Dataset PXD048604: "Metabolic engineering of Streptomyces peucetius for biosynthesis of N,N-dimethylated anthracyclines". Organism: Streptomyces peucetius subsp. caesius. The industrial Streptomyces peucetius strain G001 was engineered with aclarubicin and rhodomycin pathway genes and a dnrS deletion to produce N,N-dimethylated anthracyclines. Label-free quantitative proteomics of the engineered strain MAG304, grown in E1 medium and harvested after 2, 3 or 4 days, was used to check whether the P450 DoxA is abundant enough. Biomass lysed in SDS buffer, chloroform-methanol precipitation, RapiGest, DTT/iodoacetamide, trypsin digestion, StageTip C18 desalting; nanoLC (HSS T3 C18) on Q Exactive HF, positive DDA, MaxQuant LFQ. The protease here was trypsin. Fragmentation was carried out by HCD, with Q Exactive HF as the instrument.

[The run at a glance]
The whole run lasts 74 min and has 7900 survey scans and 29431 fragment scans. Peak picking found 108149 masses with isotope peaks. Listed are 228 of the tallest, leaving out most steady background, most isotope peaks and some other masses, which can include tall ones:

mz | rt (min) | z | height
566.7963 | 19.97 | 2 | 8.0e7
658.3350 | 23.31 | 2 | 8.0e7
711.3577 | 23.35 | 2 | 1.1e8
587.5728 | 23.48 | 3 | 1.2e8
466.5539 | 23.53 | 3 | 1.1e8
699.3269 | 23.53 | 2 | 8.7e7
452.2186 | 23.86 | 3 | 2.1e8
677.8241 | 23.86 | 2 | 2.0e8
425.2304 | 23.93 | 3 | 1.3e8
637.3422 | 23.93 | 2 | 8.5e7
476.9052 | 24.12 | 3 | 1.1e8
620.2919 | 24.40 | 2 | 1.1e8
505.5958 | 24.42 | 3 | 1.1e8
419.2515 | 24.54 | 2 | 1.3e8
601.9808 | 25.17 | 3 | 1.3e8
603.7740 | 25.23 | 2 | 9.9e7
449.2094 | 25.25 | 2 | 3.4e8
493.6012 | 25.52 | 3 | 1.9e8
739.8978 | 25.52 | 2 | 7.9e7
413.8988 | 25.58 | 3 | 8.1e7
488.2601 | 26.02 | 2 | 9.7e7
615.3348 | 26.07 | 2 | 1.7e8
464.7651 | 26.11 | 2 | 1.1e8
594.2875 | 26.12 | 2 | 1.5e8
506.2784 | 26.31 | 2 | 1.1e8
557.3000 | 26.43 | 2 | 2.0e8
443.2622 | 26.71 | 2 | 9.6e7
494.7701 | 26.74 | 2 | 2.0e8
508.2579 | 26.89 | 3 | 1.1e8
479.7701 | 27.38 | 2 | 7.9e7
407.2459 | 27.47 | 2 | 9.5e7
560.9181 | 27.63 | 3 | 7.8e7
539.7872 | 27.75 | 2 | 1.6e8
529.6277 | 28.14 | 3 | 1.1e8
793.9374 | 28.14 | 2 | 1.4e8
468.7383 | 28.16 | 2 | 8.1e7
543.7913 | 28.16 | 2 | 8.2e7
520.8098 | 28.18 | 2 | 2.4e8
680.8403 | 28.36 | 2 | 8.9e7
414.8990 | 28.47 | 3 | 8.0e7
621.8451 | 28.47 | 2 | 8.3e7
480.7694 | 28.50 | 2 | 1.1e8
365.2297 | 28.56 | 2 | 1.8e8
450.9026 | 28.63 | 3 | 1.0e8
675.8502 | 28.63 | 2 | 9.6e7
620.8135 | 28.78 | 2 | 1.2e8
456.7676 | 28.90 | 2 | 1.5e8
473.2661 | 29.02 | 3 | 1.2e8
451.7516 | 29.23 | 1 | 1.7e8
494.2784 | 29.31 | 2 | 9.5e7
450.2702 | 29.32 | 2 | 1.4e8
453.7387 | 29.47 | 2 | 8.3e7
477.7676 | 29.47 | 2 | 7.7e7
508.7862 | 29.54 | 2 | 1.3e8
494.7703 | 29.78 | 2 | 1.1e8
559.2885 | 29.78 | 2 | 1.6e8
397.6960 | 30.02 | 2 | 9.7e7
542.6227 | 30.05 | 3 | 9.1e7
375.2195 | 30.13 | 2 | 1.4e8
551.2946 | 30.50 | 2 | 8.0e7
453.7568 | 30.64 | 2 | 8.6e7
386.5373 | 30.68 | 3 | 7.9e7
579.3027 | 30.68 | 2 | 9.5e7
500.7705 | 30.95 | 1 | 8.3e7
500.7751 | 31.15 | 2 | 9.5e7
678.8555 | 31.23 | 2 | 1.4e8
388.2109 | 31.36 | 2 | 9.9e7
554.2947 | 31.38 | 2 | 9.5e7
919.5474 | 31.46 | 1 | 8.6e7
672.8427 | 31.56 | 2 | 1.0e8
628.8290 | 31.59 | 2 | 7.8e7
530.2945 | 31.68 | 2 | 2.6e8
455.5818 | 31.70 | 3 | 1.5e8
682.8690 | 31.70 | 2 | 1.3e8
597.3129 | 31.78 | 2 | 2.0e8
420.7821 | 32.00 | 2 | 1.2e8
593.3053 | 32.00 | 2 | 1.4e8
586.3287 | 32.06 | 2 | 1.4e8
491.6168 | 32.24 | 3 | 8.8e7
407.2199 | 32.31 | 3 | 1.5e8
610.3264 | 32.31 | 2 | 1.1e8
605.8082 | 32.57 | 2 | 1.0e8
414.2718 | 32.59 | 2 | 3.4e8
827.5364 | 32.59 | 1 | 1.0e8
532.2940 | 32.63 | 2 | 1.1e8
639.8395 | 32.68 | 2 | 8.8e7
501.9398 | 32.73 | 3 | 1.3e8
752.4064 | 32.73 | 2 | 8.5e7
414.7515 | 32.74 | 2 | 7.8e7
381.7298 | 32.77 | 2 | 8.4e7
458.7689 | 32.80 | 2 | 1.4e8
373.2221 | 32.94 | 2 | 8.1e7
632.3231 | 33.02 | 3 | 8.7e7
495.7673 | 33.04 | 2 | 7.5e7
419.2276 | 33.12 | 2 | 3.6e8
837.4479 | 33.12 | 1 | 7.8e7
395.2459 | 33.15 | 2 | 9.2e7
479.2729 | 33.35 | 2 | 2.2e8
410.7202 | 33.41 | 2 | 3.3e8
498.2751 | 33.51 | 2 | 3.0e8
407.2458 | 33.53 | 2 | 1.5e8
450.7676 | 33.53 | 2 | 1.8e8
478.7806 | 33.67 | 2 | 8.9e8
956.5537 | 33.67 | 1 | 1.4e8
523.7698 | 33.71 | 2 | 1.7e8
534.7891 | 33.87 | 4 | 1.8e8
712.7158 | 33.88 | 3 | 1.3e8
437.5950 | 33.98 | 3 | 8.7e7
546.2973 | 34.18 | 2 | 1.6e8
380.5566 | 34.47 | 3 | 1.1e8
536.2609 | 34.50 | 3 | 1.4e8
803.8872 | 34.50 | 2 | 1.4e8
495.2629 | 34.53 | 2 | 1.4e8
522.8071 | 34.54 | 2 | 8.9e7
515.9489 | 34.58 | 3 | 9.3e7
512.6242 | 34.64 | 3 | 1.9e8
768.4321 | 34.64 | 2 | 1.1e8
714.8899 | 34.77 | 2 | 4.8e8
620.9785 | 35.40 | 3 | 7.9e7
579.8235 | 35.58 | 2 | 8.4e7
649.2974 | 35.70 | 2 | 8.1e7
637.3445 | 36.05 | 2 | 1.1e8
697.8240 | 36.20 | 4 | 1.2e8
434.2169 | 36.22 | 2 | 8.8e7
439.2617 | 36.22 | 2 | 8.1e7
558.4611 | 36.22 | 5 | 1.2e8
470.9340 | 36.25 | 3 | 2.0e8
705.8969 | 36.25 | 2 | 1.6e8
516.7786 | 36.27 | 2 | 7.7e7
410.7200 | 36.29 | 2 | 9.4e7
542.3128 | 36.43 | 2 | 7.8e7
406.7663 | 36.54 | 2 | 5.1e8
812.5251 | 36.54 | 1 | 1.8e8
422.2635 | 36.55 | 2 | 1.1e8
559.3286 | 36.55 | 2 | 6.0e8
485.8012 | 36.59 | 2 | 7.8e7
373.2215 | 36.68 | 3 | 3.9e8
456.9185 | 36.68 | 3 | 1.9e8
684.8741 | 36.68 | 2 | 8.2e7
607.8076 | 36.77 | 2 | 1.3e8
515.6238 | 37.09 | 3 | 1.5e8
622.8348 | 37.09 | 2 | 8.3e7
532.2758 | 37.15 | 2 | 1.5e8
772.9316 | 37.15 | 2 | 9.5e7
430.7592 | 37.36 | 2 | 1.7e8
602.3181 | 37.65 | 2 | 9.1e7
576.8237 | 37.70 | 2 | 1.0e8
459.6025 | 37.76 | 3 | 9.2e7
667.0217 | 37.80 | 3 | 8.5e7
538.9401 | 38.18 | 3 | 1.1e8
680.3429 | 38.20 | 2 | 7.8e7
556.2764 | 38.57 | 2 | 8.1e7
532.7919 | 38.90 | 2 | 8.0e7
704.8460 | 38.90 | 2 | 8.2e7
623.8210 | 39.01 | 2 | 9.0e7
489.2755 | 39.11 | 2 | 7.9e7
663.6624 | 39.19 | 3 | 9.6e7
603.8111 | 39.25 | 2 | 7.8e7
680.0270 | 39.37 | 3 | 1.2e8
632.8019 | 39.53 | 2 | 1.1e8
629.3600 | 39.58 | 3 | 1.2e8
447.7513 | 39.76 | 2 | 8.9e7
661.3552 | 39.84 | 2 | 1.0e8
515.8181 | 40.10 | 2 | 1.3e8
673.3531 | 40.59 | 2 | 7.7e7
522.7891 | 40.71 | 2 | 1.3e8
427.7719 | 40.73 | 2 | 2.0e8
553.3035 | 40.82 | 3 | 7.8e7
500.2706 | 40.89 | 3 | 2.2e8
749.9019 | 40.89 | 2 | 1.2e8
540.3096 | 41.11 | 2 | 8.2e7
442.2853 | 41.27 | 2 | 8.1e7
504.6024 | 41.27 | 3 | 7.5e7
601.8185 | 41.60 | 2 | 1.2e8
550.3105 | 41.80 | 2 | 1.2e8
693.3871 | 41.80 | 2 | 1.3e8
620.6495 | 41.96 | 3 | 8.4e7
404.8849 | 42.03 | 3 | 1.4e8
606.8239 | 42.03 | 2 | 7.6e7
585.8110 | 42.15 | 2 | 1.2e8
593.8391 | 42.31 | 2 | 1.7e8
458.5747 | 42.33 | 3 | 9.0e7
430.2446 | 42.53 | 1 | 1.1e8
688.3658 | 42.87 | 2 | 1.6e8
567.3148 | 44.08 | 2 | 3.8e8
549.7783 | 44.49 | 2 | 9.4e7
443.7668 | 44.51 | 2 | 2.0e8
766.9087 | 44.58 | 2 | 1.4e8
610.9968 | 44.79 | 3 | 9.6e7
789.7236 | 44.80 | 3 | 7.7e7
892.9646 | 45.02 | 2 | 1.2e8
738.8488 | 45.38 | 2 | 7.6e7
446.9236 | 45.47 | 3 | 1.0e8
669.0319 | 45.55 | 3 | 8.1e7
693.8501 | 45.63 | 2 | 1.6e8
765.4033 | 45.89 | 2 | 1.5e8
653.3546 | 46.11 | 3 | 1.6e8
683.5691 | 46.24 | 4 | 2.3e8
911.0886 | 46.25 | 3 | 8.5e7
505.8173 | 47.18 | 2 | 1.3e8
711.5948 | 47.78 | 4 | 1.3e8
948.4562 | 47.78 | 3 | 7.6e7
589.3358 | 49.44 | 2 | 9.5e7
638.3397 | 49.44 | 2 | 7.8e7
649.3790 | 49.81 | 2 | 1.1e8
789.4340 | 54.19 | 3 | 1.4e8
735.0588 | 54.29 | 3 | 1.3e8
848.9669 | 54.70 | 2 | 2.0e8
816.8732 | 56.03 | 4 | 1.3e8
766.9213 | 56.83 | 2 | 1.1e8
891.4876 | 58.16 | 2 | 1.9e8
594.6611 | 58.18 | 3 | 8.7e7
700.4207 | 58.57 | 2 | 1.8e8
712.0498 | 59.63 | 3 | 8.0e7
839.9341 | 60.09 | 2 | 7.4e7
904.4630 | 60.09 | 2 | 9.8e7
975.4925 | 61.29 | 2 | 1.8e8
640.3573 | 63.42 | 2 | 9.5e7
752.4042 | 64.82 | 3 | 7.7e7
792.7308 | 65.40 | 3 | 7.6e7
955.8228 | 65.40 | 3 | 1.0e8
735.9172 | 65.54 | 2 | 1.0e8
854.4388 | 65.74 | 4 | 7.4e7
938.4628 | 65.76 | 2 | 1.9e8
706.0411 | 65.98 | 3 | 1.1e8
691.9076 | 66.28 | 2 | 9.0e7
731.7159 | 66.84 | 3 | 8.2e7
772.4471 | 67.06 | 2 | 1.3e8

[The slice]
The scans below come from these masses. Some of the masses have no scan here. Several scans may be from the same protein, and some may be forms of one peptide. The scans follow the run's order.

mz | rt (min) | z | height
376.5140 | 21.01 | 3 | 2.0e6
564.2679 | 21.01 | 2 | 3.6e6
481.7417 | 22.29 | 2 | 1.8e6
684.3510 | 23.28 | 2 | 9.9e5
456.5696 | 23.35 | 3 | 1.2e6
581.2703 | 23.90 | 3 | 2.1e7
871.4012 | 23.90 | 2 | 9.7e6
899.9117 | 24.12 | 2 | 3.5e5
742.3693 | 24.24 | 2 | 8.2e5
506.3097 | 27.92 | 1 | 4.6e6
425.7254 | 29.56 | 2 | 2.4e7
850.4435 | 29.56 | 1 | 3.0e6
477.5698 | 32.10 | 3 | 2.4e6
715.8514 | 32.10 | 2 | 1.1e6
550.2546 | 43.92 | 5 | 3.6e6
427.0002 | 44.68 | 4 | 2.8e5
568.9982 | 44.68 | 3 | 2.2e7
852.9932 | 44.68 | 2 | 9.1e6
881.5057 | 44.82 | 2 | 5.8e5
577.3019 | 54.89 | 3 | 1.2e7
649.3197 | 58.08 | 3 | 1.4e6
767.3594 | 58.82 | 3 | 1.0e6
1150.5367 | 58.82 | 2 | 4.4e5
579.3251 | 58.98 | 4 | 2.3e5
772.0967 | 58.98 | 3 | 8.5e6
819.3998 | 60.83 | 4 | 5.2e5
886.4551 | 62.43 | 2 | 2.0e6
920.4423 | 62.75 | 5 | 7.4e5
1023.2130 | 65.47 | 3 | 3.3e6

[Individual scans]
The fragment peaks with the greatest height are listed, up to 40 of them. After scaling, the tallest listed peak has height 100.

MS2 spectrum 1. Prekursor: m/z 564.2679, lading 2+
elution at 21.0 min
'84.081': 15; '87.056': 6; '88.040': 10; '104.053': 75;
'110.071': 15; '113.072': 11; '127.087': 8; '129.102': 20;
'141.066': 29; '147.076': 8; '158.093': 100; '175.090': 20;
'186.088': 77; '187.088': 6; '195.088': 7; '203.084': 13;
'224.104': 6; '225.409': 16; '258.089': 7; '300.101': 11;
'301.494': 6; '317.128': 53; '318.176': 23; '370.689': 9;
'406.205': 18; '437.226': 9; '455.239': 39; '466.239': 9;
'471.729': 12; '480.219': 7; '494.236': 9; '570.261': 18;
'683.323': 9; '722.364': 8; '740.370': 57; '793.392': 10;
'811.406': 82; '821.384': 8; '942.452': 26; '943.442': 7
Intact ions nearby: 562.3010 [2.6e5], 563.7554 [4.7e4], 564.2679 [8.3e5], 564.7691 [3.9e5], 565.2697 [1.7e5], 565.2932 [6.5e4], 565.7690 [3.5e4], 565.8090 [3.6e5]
Ion assignments: {"y4": 318.176, "y5 +H": 455.239, "y6 +D": 570.261, "y8 +GL": 740.370, "y8++": 370.689, "y9 +A": 811.406, "y9++": 406.205, "y10 +M": 942.452, "y10++": 471.729, "b2 +NA": 186.088, "b3 +M": 317.128, "y1-H2O": 129.102, "y8-H2O": 722.364, "y9-H2O": 793.392, "b3-NH3": 300.101, "a1": 87.056, "a2": 158.093, "AM-CO internal": 175.090, "HG internal": 195.088, "AM internal": 203.084, "imm K-NH3": 84.081, "imm D": 88.040, "imm M": 104.053, "imm H": 110.071, "b2 isotope": 187.088}
Candidates, best first: {"NAMAGLDHGGGK": 0.99}
From: Valine dehydrogenase (OGH68_17450, A0ABY6IAU2)

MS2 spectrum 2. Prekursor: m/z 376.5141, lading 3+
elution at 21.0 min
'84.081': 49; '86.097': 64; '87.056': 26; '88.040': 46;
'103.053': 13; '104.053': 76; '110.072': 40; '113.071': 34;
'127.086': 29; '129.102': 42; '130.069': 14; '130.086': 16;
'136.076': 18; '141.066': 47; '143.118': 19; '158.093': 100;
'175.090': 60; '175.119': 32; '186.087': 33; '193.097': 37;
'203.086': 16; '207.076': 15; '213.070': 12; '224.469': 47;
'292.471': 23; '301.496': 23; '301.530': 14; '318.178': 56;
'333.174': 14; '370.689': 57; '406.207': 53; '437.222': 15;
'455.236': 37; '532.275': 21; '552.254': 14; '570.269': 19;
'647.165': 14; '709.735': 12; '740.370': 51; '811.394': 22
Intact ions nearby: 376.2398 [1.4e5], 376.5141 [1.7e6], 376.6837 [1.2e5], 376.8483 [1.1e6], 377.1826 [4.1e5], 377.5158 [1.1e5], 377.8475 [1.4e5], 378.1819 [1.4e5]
The same neutral mass as scan 1, at another charge and at about the same time. Recurring here: scan 1's b2, y4, y5, y6, y8, y8++ and y9++.
Ion assignments: {"y4": 318.178, "y5 +H": 455.236, "y6 +D": 570.269, "y8 +GL": 740.370, "y8++": 370.689, "y9++ +A": 406.207, "b2 +NA": 186.087, "y1-H2O": 129.102, "y1-NH3": 130.086, "y6-H2O": 552.254, "y7-H2O++": 333.174, "a1": 87.056, "a2": 158.093, "AM-CO internal": 175.090, "AM internal": 203.086, "imm K-NH3": 84.081, "imm L/I": 86.097, "imm D": 88.040, "imm M": 104.053, "imm H": 110.072}
Candidates, best first: {"NAMAGLDHGGGK": 0.99}
From: Valine dehydrogenase (OGH68_17450, A0ABY6IAU2)

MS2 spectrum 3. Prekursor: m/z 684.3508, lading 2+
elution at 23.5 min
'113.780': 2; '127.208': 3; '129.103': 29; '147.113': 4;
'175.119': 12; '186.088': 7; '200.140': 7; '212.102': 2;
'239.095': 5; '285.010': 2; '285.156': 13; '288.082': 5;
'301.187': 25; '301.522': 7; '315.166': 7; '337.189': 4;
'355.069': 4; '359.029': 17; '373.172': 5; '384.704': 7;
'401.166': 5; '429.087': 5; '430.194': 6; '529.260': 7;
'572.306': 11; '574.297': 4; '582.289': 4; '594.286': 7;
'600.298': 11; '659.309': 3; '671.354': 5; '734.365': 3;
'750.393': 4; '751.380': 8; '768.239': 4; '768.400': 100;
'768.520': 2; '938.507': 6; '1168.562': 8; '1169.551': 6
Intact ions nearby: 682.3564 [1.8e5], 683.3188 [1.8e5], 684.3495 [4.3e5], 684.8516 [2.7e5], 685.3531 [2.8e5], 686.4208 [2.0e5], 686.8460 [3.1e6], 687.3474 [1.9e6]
Ion assignments: {"y1 +R": 175.119, "y6": 574.297, "y7 +P": 671.354, "y8 +P": 768.400, "y8++": 384.704, "y10 +GI": 938.507, "y12 +DD": 1168.562, "b2 +AK": 200.140, "b3 +D": 315.166, "b4 +D": 430.194, "b6 +GI": 600.298, "y8-H2O": 750.393, "y8-NH3": 751.380, "b6-H2O": 582.289, "a6": 572.306, "AAAA internal": 285.156, "DDG internal": 288.082, "PPAA internal": 337.189, "DDGI internal": 401.166}
Candidates, best first: {"AKDDGIPPAAAADR": 0.99}
From: Valine dehydrogenase (OGH68_17450, A0ABY6IAU2)

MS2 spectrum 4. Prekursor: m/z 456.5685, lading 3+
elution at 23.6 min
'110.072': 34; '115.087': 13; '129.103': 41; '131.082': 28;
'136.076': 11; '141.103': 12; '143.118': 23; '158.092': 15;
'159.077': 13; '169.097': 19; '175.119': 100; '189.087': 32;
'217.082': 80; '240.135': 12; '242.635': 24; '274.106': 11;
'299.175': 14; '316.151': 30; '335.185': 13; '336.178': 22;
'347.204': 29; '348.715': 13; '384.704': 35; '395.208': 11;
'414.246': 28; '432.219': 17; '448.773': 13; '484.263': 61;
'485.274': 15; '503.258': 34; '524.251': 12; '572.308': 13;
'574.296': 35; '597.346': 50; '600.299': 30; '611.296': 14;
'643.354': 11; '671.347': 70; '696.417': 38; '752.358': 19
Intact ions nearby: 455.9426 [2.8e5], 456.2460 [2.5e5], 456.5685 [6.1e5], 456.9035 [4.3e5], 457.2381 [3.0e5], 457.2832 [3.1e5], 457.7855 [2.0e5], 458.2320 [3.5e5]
Same neutral mass as scan 3, at another charge and at about the same time. The peaks in common include that scan's b6, y1, y6, y7 and y8++.
Ion assignments: {"y1 +R": 175.119, "y4 +AAD": 432.219, "y5 +A": 503.258, "y6 +A": 574.296, "y7 +P": 671.347, "y7++": 336.178, "y8++ +P": 384.704, "b6": 600.299, "y1-NH3": 158.092, "a6": 572.308, "PAA internal": 240.135}
Candidates, best first: {"AKDDGIPPAAAADR": 0.90}
From: Valine dehydrogenase (OGH68_17450, A0ABY6IAU2)

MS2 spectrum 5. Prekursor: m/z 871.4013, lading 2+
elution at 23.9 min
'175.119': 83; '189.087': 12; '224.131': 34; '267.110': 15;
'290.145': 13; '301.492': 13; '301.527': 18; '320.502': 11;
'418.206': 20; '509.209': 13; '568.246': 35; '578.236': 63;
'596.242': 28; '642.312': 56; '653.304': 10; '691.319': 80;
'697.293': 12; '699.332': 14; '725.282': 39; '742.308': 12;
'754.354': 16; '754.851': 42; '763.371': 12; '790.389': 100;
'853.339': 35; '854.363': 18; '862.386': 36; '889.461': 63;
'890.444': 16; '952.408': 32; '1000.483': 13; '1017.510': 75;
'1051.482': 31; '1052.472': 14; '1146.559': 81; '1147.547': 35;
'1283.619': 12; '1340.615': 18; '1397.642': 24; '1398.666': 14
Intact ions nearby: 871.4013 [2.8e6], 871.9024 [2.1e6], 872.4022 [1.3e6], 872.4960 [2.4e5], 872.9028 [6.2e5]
Ion assignments: {"y1 +R": 175.119, "y2 +D": 290.145, "y3 +Q": 418.206, "y4 +C(cam)": 578.236, "y5 +L": 691.319, "y6 +V": 790.389, "y7 +V": 889.461, "y8 +Q": 1017.510, "y9 +E": 1146.559, "y10 +H": 1283.619, "y10++": 642.312, "y11 +G": 1340.615, "y12 +G": 1397.642, "y12++": 699.332, "y13++ +Q": 763.371, "b6": 596.242, "b7 +E": 725.282, "b8 +Q": 853.339, "b9 +V": 952.408, "b10 +V": 1051.482, "y8-NH3": 1000.483, "y13-H2O++": 754.354, "y13-NH3++": 754.851, "b11-NH3": 1147.547, "a2": 189.087, "a6": 568.246, "a7": 697.293, "parent-H2O++": 862.386, "HE internal": 267.110}
Candidates, best first: {"SEQGGHEQVVLC(cam)QDR": 0.99}
From: Valine dehydrogenase (OGH68_17450, A0ABY6IAU2)

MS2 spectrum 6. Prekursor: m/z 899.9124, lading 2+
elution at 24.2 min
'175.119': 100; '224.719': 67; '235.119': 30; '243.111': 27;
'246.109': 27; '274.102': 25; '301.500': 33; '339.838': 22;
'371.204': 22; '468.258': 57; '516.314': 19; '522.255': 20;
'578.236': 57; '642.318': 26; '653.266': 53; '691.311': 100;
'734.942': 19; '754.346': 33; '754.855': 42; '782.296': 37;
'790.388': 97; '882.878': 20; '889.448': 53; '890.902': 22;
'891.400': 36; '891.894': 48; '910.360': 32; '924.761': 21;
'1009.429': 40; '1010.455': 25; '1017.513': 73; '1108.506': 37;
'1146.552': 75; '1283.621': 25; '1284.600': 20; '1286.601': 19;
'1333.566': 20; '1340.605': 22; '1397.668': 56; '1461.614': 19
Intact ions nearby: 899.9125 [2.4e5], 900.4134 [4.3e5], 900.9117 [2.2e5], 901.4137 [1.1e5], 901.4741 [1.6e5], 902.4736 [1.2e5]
Compared with scan 5, this peptide measures about 57.02 Da heavier. The peaks in common include that scan's y5, y6, y7, y8, y9, y10, y10++ and y12. Moved by the same mass: scan 5's b6 to 653.266, b7 to 782.296, b8 to 910.360, b9 to 1009.429, b10 to 1108.506.
Ion assignments: {"y1 +R": 175.119, "y4 +C(cam)QD": 578.236, "y5 +L": 691.311, "y6 +V": 790.388, "y7 +V": 889.448, "y8 +Q": 1017.513, "y9 +E": 1146.552, "y10 +H": 1283.621, "y10++": 642.318, "y12 +GG": 1397.668, "b2 +(cam)-SE": 274.102, "b6": 653.266, "b7 +E": 782.296, "b8 +Q": 910.360, "b9 +V": 1009.429, "b10 +V": 1108.506, "y13-H2O++": 754.346, "y13-NH3++": 754.855, "a2": 246.109, "parent-H2O++": 890.902, "parent-NH3++": 891.400, "QGG internal": 243.111, "parent-NH3++ isotope": 891.894}
Candidates, best first: {"(cam)-SEQGGHEQVVLC(cam)QDR": 0.55, "SE(cam)QGGHEQVVLC(cam)QDR": 0.15, "another sequence or form": 0.30}
From: Valine dehydrogenase (OGH68_17450, A0ABY6IAU2), if the peptide is right

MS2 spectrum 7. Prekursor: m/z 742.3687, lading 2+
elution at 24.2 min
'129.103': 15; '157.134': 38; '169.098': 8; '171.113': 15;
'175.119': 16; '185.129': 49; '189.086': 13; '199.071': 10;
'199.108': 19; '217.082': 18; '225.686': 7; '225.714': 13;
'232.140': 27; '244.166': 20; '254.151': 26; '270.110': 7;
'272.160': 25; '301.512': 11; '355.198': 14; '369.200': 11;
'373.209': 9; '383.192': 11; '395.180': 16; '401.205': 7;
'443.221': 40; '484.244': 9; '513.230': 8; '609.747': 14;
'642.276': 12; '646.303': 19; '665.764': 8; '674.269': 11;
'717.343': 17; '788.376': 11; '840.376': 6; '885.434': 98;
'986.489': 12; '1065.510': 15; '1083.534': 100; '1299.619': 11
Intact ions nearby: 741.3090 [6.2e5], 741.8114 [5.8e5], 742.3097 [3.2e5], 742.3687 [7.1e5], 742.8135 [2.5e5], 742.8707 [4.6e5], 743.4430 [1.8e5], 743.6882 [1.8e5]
Ion assignments: {"y2 +PK": 244.166, "y3 +E": 373.209, "y6 +GTD": 646.303, "y7 +A": 717.343, "y8 +A": 788.376, "y9 +P": 885.434, "y9++": 443.221, "y10 +T": 986.489, "y11 +P": 1083.534, "y13 +SE": 1299.619, "b2 +LA": 185.129, "b3 +S": 272.160, "b4 +E": 401.205, "y1-H2O": 129.103, "y3-H2O": 355.198, "b3-H2O": 254.151, "b4-H2O": 383.192, "a2": 157.134, "PA internal": 169.098, "PT-CO internal": 171.113, "SE-CO internal": 189.086, "SE-H2O internal": 199.071, "PT internal": 199.108, "SE internal": 217.082, "PAAGTD internal": 513.230}
Candidates, best first: {"LASEPTPAAGTDEPK": 0.99}

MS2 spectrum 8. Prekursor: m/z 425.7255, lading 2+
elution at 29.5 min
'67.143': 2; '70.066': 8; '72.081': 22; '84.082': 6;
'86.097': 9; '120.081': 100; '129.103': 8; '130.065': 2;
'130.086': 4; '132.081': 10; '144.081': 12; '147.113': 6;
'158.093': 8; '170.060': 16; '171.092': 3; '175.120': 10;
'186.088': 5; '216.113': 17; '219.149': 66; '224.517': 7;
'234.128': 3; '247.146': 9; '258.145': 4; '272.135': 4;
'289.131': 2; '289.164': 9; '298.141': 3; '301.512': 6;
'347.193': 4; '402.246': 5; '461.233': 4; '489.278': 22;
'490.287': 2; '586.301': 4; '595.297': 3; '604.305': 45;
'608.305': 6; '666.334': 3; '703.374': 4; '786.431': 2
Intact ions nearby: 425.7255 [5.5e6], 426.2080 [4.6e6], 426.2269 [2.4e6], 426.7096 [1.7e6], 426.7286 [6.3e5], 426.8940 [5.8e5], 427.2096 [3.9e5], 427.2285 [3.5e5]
Ion assignments: {"y1 +R": 175.120, "y3 +GG": 289.164, "y4 +L": 402.246, "y5 +S": 489.278, "y6 +D": 604.305, "y7 +V": 703.374, "b2 +FV": 247.146, "y1-NH3": 158.093, "y3-NH3": 272.135, "y6-H2O": 586.301, "a2": 219.149, "SLG internal": 258.145, "imm V": 72.081, "imm L/I": 86.097, "imm F": 120.081}
Candidates, best first: {"FVDSLGGR": 0.99}
From: Valine dehydrogenase (OGH68_17450, A0ABY6IAU2)

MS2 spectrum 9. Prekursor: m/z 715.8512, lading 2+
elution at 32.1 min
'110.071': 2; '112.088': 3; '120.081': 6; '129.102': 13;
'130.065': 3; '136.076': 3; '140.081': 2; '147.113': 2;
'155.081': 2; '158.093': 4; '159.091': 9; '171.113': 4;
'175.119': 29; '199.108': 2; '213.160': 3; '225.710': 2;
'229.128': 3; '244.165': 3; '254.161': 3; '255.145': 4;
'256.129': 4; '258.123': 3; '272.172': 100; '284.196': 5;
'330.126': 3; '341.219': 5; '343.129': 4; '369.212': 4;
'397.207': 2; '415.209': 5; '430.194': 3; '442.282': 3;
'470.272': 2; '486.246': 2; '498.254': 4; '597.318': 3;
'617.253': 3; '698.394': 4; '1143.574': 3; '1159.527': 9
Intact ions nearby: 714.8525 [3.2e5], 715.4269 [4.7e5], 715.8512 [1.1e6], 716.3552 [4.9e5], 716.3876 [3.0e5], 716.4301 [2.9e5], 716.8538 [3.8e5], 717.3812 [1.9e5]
Ion assignments: {"y1 +R": 175.119, "y2 +P": 272.172, "y10": 1143.574, "b5": 617.253, "b10": 1159.527, "y1-NH3": 158.093, "y2-H2O": 254.161, "y2-NH3": 255.145, "KDAD internal": 430.194, "imm R-NH3": 112.088, "imm W": 159.091}
Candidates, best first: {"WTAEEIKDADPR": 0.90}

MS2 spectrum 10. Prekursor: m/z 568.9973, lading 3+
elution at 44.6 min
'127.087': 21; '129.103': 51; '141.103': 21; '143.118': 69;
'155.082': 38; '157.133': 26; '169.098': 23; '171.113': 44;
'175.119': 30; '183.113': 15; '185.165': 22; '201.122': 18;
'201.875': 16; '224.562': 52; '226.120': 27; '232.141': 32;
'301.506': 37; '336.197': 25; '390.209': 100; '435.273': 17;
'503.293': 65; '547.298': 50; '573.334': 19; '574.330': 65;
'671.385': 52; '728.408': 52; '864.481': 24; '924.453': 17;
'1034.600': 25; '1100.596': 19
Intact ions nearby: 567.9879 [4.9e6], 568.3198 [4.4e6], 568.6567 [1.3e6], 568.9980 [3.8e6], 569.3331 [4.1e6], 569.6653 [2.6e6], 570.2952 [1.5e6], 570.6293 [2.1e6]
Ion assignments: {"y1 +R": 175.119, "y4 +GGT": 390.209, "y5 +L": 503.293, "y6 +A": 574.330, "y7 +P": 671.385, "y7++": 336.197, "y8 +G": 728.408, "y12": 1100.596, "b2 +AV": 171.113, "b9": 864.481, "b11 +LG": 1034.600, "a2": 143.118, "GP-CO internal": 127.087, "PA-CO internal": 141.103, "GP internal": 155.082, "PA internal": 169.098, "GPA internal": 226.120, "IAIH internal": 435.273}
Candidates, best first: {"AVIAIHSTALGPALGGTR": 0.99}
From: Valine dehydrogenase (OGH68_17450, A0ABY6IAU2)

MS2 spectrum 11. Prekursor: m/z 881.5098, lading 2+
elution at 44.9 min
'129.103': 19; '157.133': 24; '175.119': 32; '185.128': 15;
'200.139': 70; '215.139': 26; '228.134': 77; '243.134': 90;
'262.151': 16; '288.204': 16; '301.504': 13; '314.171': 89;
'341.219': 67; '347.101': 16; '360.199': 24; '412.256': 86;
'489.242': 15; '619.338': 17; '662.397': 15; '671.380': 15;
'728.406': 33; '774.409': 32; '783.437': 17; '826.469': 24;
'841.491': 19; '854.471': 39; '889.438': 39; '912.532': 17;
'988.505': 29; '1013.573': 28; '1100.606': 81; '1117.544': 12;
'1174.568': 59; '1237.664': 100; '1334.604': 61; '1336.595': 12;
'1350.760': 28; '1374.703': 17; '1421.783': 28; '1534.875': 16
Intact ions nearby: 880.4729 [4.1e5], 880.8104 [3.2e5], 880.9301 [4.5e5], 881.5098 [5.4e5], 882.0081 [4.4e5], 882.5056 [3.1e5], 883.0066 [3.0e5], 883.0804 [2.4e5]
Ion assignments: {"y1 +R": 175.119, "y7": 671.380, "y8 +G": 728.406, "y9 +L": 841.491, "y10 +A": 912.532, "y11 +T": 1013.573, "y12 +S": 1100.606, "y13 +H": 1237.664, "y13++": 619.338, "y14 +I": 1350.760, "y15 +A": 1421.783, "y16 +I": 1534.875, "b2 +(cam)-AV": 228.134, "b3 +I": 341.219, "b4 +A": 412.256, "b6 +IH": 662.397, "a2": 200.139, "IA-CO internal": 157.133, "IA internal": 185.128}
Candidates, best first: {"(cam)-AVIAIHSTALGPALGGTR": 0.40, "another sequence or form": 0.60}
From: Valine dehydrogenase (OGH68_17450, A0ABY6IAU2), if the peptide is right

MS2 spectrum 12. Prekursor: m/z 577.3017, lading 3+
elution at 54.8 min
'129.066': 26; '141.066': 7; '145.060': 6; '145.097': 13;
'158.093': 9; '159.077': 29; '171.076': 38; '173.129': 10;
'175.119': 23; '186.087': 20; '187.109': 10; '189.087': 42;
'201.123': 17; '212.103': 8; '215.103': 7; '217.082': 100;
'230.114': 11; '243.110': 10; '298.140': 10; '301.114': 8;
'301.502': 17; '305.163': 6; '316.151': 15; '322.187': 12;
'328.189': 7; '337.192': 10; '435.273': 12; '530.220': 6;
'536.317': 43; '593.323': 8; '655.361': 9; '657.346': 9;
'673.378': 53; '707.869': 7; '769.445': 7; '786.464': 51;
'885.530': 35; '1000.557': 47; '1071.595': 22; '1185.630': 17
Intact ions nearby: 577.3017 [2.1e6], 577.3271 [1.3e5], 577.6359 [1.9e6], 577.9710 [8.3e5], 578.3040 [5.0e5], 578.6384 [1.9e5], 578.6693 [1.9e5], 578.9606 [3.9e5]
Ion assignments: {"y1 +R": 175.119, "y2 +F": 322.187, "y3 +L": 435.273, "y4 +T": 536.317, "y5 +H": 673.378, "y5++": 337.192, "y6 +L": 786.464, "y7 +V": 885.530, "y8 +D": 1000.557, "y9 +A": 1071.595, "y10 +N": 1185.630, "y10++": 593.323, "y12++ +GA": 657.346, "y13++ +T": 707.869, "b2 +TD": 217.082, "b3 +V": 316.151, "y1-NH3": 158.093, "y2-NH3": 305.163, "y5-H2O": 655.361, "y5-H2O++": 328.189, "y6-NH3": 769.445, "b3-H2O": 298.140, "a2": 189.087, "GA internal": 129.066, "TG-H2O internal": 141.066, "TG internal": 159.077, "VT-CO internal": 173.129, "AN internal": 186.087, "DV-CO internal": 187.109, "VT internal": 201.123, "TGA-H2O internal": 212.103, "DV internal": 215.103, "TGA internal": 230.114, "GAN internal": 243.110, "NAD internal": 301.114}
Candidates, best first: {"TDVTGANADVLHTLFR": 0.99}
From: Valine dehydrogenase (OGH68_17450, A0ABY6IAU2)

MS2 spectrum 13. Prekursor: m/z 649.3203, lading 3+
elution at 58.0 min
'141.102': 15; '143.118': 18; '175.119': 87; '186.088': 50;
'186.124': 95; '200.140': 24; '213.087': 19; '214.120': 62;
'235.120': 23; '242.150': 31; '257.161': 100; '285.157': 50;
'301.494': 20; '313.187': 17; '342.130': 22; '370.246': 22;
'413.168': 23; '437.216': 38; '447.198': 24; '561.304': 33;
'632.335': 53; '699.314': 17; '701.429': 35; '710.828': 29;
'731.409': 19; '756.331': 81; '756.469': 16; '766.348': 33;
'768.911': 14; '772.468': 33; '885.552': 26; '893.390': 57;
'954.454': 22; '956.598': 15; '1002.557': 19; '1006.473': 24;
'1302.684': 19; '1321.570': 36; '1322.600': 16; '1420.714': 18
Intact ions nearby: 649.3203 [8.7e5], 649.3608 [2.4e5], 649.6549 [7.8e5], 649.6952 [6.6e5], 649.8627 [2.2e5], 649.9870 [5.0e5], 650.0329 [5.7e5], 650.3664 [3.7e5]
Ion assignments: {"y1 +R": 175.119, "y3 +FD": 437.216, "y5 +FD": 699.314, "y6 +G": 756.331, "y7 +H": 893.390, "y7++": 447.198, "y8 +L": 1006.473, "y11 +ADE": 1321.570, "y12++ +V": 710.828, "b3 +AGG": 186.088, "b4 +V": 285.157, "y13-NH3++": 766.348, "a4": 257.161, "GGV internal": 214.120}
Candidates, best first: {"AGGVIQVADELHGFDFDR": 0.99}
From: Valine dehydrogenase (OGH68_17450, A0ABY6IAU2)

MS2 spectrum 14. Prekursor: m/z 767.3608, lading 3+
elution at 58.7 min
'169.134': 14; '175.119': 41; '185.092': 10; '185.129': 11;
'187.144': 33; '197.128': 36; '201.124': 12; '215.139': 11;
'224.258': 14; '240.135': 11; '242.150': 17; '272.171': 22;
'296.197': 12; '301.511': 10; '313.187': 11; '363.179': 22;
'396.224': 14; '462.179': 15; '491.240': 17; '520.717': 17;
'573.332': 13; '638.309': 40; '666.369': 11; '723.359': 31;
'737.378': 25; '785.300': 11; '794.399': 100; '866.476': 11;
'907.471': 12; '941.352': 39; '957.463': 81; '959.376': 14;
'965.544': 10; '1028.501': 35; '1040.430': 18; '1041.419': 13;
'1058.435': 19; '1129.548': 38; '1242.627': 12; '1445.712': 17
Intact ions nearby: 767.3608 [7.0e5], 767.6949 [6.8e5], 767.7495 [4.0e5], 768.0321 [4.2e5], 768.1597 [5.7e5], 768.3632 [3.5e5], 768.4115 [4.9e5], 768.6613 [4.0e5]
Ion assignments: {"y1 +R": 175.119, "y3 +GM": 363.179, "y4 +Q": 491.240, "y5 +F": 638.309, "y6 +V": 737.378, "y7 +G": 794.399, "y8 +Y": 957.463, "y9 +A": 1028.501, "y10 +T": 1129.548, "y11 +L": 1242.627, "b2 +SP": 185.092, "b9": 785.300, "b11 +SS": 959.376, "b12 +V": 1058.435, "b11-H2O": 941.352, "b12-H2O": 1040.430, "b12-NH3": 1041.419, "LT-CO internal": 187.144, "LT-H2O internal": 197.128, "LT internal": 215.139}
Candidates, best first: {"SPENGGAGDSSVLTAYGVFQGMR": 0.99}
From: Valine dehydrogenase (OGH68_17450, A0ABY6IAU2)

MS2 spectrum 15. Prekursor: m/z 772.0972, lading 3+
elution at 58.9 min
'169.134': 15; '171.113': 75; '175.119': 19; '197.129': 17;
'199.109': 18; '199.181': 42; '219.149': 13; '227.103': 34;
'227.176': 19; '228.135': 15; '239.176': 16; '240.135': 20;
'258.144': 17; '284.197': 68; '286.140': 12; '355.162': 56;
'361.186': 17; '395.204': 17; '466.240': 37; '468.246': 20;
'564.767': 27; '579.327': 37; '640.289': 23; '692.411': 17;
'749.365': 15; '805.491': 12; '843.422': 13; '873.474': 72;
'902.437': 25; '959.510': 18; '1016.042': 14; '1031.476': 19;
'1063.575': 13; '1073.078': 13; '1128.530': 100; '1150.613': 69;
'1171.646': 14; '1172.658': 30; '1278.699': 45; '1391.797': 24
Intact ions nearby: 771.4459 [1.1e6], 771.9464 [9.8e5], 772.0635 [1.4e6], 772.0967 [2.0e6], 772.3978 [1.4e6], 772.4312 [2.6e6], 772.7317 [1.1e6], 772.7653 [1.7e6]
Ion assignments: {"y1 +R": 175.119, "y3 +YG": 395.204, "y4 +A": 466.240, "y5 +L": 579.327, "y6 +L": 692.411, "y7 +L": 805.491, "y9 +EE": 1063.575, "y10 +S": 1150.613, "y11 +K": 1278.699, "y12 +I": 1391.797, "y15++ +PEQ": 873.474, "y17++ +GD": 959.510, "y18++ +I": 1016.042, "b2 +AV": 171.113, "b3 +I": 284.197, "PE-CO internal": 199.109, "II-CO internal": 199.181, "PE internal": 227.103, "II internal": 227.176, "IGD internal": 286.140, "PEQ internal": 355.162, "PEQI internal": 468.246}
Candidates, best first: {"AVIIGDPEQIKSEELLLAYGR": 0.99}
From: Valine dehydrogenase (OGH68_17450, A0ABY6IAU2)

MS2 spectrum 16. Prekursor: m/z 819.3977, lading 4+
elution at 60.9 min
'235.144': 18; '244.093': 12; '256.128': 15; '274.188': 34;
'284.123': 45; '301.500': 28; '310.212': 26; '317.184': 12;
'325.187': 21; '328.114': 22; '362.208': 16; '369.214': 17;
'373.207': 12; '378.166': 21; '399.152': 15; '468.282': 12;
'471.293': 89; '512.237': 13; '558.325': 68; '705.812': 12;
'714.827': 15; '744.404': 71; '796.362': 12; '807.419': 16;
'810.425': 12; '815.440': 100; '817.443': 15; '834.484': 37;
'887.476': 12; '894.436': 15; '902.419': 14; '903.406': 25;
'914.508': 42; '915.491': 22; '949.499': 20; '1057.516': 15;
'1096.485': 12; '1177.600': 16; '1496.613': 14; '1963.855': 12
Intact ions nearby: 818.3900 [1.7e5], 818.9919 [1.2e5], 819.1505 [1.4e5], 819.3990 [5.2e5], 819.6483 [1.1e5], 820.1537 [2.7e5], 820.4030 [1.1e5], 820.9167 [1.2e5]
Ion assignments: {"y4": 471.293, "y5 +S": 558.325, "y6 +W": 744.404, "y7 +A": 815.440, "y8 +V": 914.508, "y24+++": 903.406, "b3 +GTP": 256.128, "b4 +I": 369.214, "b5 +V": 468.282, "PDA internal": 284.123, "PIV internal": 310.212, "PNL internal": 325.187, "DPD internal": 328.114, "YVD internal": 378.166, "DPDA internal": 399.152}
Candidates, best first: {"GTPIVVDC(cam)GR(cit)GEDETYVDPDALVAWSPNLK": 0.20, "GTPIVVDC(cam)GRGEDETYVDPDALVAWSPNLK selected as M+1": 0.15, "another sequence or form": 0.65}

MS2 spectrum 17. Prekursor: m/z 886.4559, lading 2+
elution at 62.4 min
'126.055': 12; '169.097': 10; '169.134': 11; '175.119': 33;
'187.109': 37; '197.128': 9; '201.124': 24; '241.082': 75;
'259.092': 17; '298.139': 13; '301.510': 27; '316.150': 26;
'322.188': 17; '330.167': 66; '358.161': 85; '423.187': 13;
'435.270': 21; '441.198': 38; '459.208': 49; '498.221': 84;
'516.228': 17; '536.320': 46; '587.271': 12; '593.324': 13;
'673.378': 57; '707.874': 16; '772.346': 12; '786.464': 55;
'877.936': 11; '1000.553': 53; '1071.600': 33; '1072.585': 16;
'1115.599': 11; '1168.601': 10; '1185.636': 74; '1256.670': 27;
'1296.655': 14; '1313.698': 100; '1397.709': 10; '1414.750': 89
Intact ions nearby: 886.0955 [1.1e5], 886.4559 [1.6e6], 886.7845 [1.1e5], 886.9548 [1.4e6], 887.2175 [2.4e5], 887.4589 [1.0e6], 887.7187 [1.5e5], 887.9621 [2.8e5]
Relative to scan 12, the neutral mass is about 42.01 Da heavier. Recurring here: scan 12's y4, y5, y6, y8, y9, y10, y10++ and y13++. Shifted by that mass: scan 12's b2 to 259.092, b3 to 358.161.
Ion assignments: {"y1 +R": 175.119, "y2 +F": 322.188, "y3 +L": 435.270, "y4 +T": 536.320, "y5 +H": 673.378, "y6 +L": 786.464, "y8 +DV": 1000.553, "y9 +A": 1071.600, "y10 +N": 1185.636, "y10++": 593.324, "y11 +A": 1256.670, "y12 +G": 1313.698, "y13 +T": 1414.750, "y13++": 707.874, "b2 +(ac)-TD": 259.092, "b3 +V": 358.161, "b4 +T": 459.208, "b5 +G": 516.228, "b6 +A": 587.271, "b8 +NA": 772.346, "y10-NH3": 1168.601, "y12-NH3": 1296.655, "y13-NH3": 1397.709, "b2-H2O": 241.082, "b4-H2O": 441.198, "b5-H2O": 498.221, "a3": 330.167, "parent-NH3++": 877.936, "VT internal": 201.124, "DVT-H2O internal": 298.139, "DVT internal": 316.150}
Candidates, best first: {"(ac)-TDVTGANADVLHTLFR": 0.99}
From: Valine dehydrogenase (OGH68_17450, A0ABY6IAU2)

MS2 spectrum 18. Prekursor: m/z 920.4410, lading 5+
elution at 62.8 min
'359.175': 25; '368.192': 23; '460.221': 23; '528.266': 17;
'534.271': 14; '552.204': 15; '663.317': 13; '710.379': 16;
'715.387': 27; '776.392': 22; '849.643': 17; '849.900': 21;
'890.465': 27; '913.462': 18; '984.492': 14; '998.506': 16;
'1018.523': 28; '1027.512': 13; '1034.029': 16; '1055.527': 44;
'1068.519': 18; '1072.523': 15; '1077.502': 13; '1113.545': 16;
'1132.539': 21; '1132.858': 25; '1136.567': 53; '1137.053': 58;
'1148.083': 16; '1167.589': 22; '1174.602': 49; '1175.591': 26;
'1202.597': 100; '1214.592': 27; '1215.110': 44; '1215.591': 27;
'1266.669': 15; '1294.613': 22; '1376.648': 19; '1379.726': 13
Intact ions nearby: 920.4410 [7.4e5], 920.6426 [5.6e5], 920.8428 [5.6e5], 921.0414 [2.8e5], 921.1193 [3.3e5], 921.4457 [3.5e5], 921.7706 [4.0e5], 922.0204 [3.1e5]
Ion assignments: -
Candidates, best first: unassigned

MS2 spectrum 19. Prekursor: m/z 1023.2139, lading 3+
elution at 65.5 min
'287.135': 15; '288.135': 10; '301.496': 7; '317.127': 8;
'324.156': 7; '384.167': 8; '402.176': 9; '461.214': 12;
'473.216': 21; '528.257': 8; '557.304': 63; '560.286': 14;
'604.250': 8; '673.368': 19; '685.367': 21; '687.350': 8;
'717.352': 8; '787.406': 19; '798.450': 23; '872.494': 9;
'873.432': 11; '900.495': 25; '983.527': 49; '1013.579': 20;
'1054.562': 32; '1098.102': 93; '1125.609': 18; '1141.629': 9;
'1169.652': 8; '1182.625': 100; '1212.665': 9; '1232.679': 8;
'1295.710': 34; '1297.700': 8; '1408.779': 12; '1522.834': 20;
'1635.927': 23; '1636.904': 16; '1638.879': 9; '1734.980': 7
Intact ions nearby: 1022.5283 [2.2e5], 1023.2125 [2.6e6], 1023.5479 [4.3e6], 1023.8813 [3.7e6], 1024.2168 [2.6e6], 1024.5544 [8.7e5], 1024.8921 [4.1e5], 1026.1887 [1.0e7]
Ion assignments: {"y5": 557.304, "y6 +Q": 685.367, "y7 +L": 798.450, "y9 +GQ": 983.527, "y10 +A": 1054.562, "y11 +A": 1125.609, "y12 +G": 1182.625, "y13 +I": 1295.710, "y14 +L": 1408.779, "y15 +N": 1522.834, "y16 +L": 1635.927, "y17 +V": 1734.980, "y21++": 1098.102, "y24++ +LGV": 1232.679, "b2 +WT": 288.135, "b3 +N": 402.176, "b4 +A": 473.216, "b5 +M": 604.250, "b6 +L": 717.352, "b8 +GV": 873.432, "b3-H2O": 384.167, "TNA internal": 287.135, "NAM internal": 317.127, "PPE internal": 324.156, "PPEH internal": 461.214, "PPEHV internal": 560.286, "PPEHVL internal": 673.368}
Candidates, best first: {"WTNAMLGVPPEHVLNLIGAAGQLQPVADR": 0.99}

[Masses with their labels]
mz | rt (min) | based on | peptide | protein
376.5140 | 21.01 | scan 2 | NAMAGLDHGGGK | Valine dehydrogenase (A0ABY6IAU2)
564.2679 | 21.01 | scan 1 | NAMAGLDHGGGK | Valine dehydrogenase (A0ABY6IAU2)
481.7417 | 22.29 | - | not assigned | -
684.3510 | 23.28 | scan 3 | AKDDGIPPAAAADR | Valine dehydrogenase (A0ABY6IAU2)
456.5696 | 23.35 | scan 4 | AKDDGIPPAAAADR | Valine dehydrogenase (A0ABY6IAU2)
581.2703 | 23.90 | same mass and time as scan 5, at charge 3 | SEQGGHEQVVLC(cam)QDR | Valine dehydrogenase (A0ABY6IAU2)
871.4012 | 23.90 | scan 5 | SEQGGHEQVVLC(cam)QDR | Valine dehydrogenase (A0ABY6IAU2)
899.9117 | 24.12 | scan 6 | (cam)-SEQGGHEQVVLC(cam)QDR (uncertain) | Valine dehydrogenase (A0ABY6IAU2), if the peptide is right
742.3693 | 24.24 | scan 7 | LASEPTPAAGTDEPK | -
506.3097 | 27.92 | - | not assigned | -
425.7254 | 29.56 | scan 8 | FVDSLGGR | Valine dehydrogenase (A0ABY6IAU2)
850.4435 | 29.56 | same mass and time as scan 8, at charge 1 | FVDSLGGR | Valine dehydrogenase (A0ABY6IAU2)
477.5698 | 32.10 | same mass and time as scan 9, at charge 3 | WTAEEIKDADPR | -
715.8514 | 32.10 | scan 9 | WTAEEIKDADPR | -
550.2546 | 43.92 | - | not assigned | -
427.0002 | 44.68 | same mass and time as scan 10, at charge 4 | AVIAIHSTALGPALGGTR | Valine dehydrogenase (A0ABY6IAU2)
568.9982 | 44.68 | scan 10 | AVIAIHSTALGPALGGTR | Valine dehydrogenase (A0ABY6IAU2)
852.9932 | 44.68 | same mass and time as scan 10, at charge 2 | AVIAIHSTALGPALGGTR | Valine dehydrogenase (A0ABY6IAU2)
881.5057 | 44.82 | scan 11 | (cam)-AVIAIHSTALGPALGGTR (only a guess) | Valine dehydrogenase (A0ABY6IAU2), if the peptide is right
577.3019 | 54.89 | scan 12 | TDVTGANADVLHTLFR | Valine dehydrogenase (A0ABY6IAU2)
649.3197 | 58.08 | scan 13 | AGGVIQVADELHGFDFDR | Valine dehydrogenase (A0ABY6IAU2)
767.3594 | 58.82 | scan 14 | SPENGGAGDSSVLTAYGVFQGMR | Valine dehydrogenase (A0ABY6IAU2)
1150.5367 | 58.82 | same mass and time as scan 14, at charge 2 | SPENGGAGDSSVLTAYGVFQGMR | Valine dehydrogenase (A0ABY6IAU2)
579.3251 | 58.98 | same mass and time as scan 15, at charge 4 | AVIIGDPEQIKSEELLLAYGR | Valine dehydrogenase (A0ABY6IAU2)
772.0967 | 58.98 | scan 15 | AVIIGDPEQIKSEELLLAYGR | Valine dehydrogenase (A0ABY6IAU2)
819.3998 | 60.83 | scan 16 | GTPIVVDC(cam)GR(cit)GEDETYVDPDALVAWSPNLK (only a guess) | -
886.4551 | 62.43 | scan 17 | (ac)-TDVTGANADVLHTLFR | Valine dehydrogenase (A0ABY6IAU2)
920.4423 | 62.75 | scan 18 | not assigned | -
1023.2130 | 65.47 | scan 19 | WTNAMLGVPPEHVLNLIGAAGQLQPVADR | -

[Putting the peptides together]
- Scans 1, 2, 3, 4, 5, 8, 10, 12, 13, 14, 15 and 17: 9 peptides of Valine dehydrogenase (OGH68_17450, A0ABY6IAU2). These scans cover residues 2-32, 38-55, 80-120, 148-170, 302-319 and 338-351 of its 363 residues. Scans 6 and 11 may belong here too.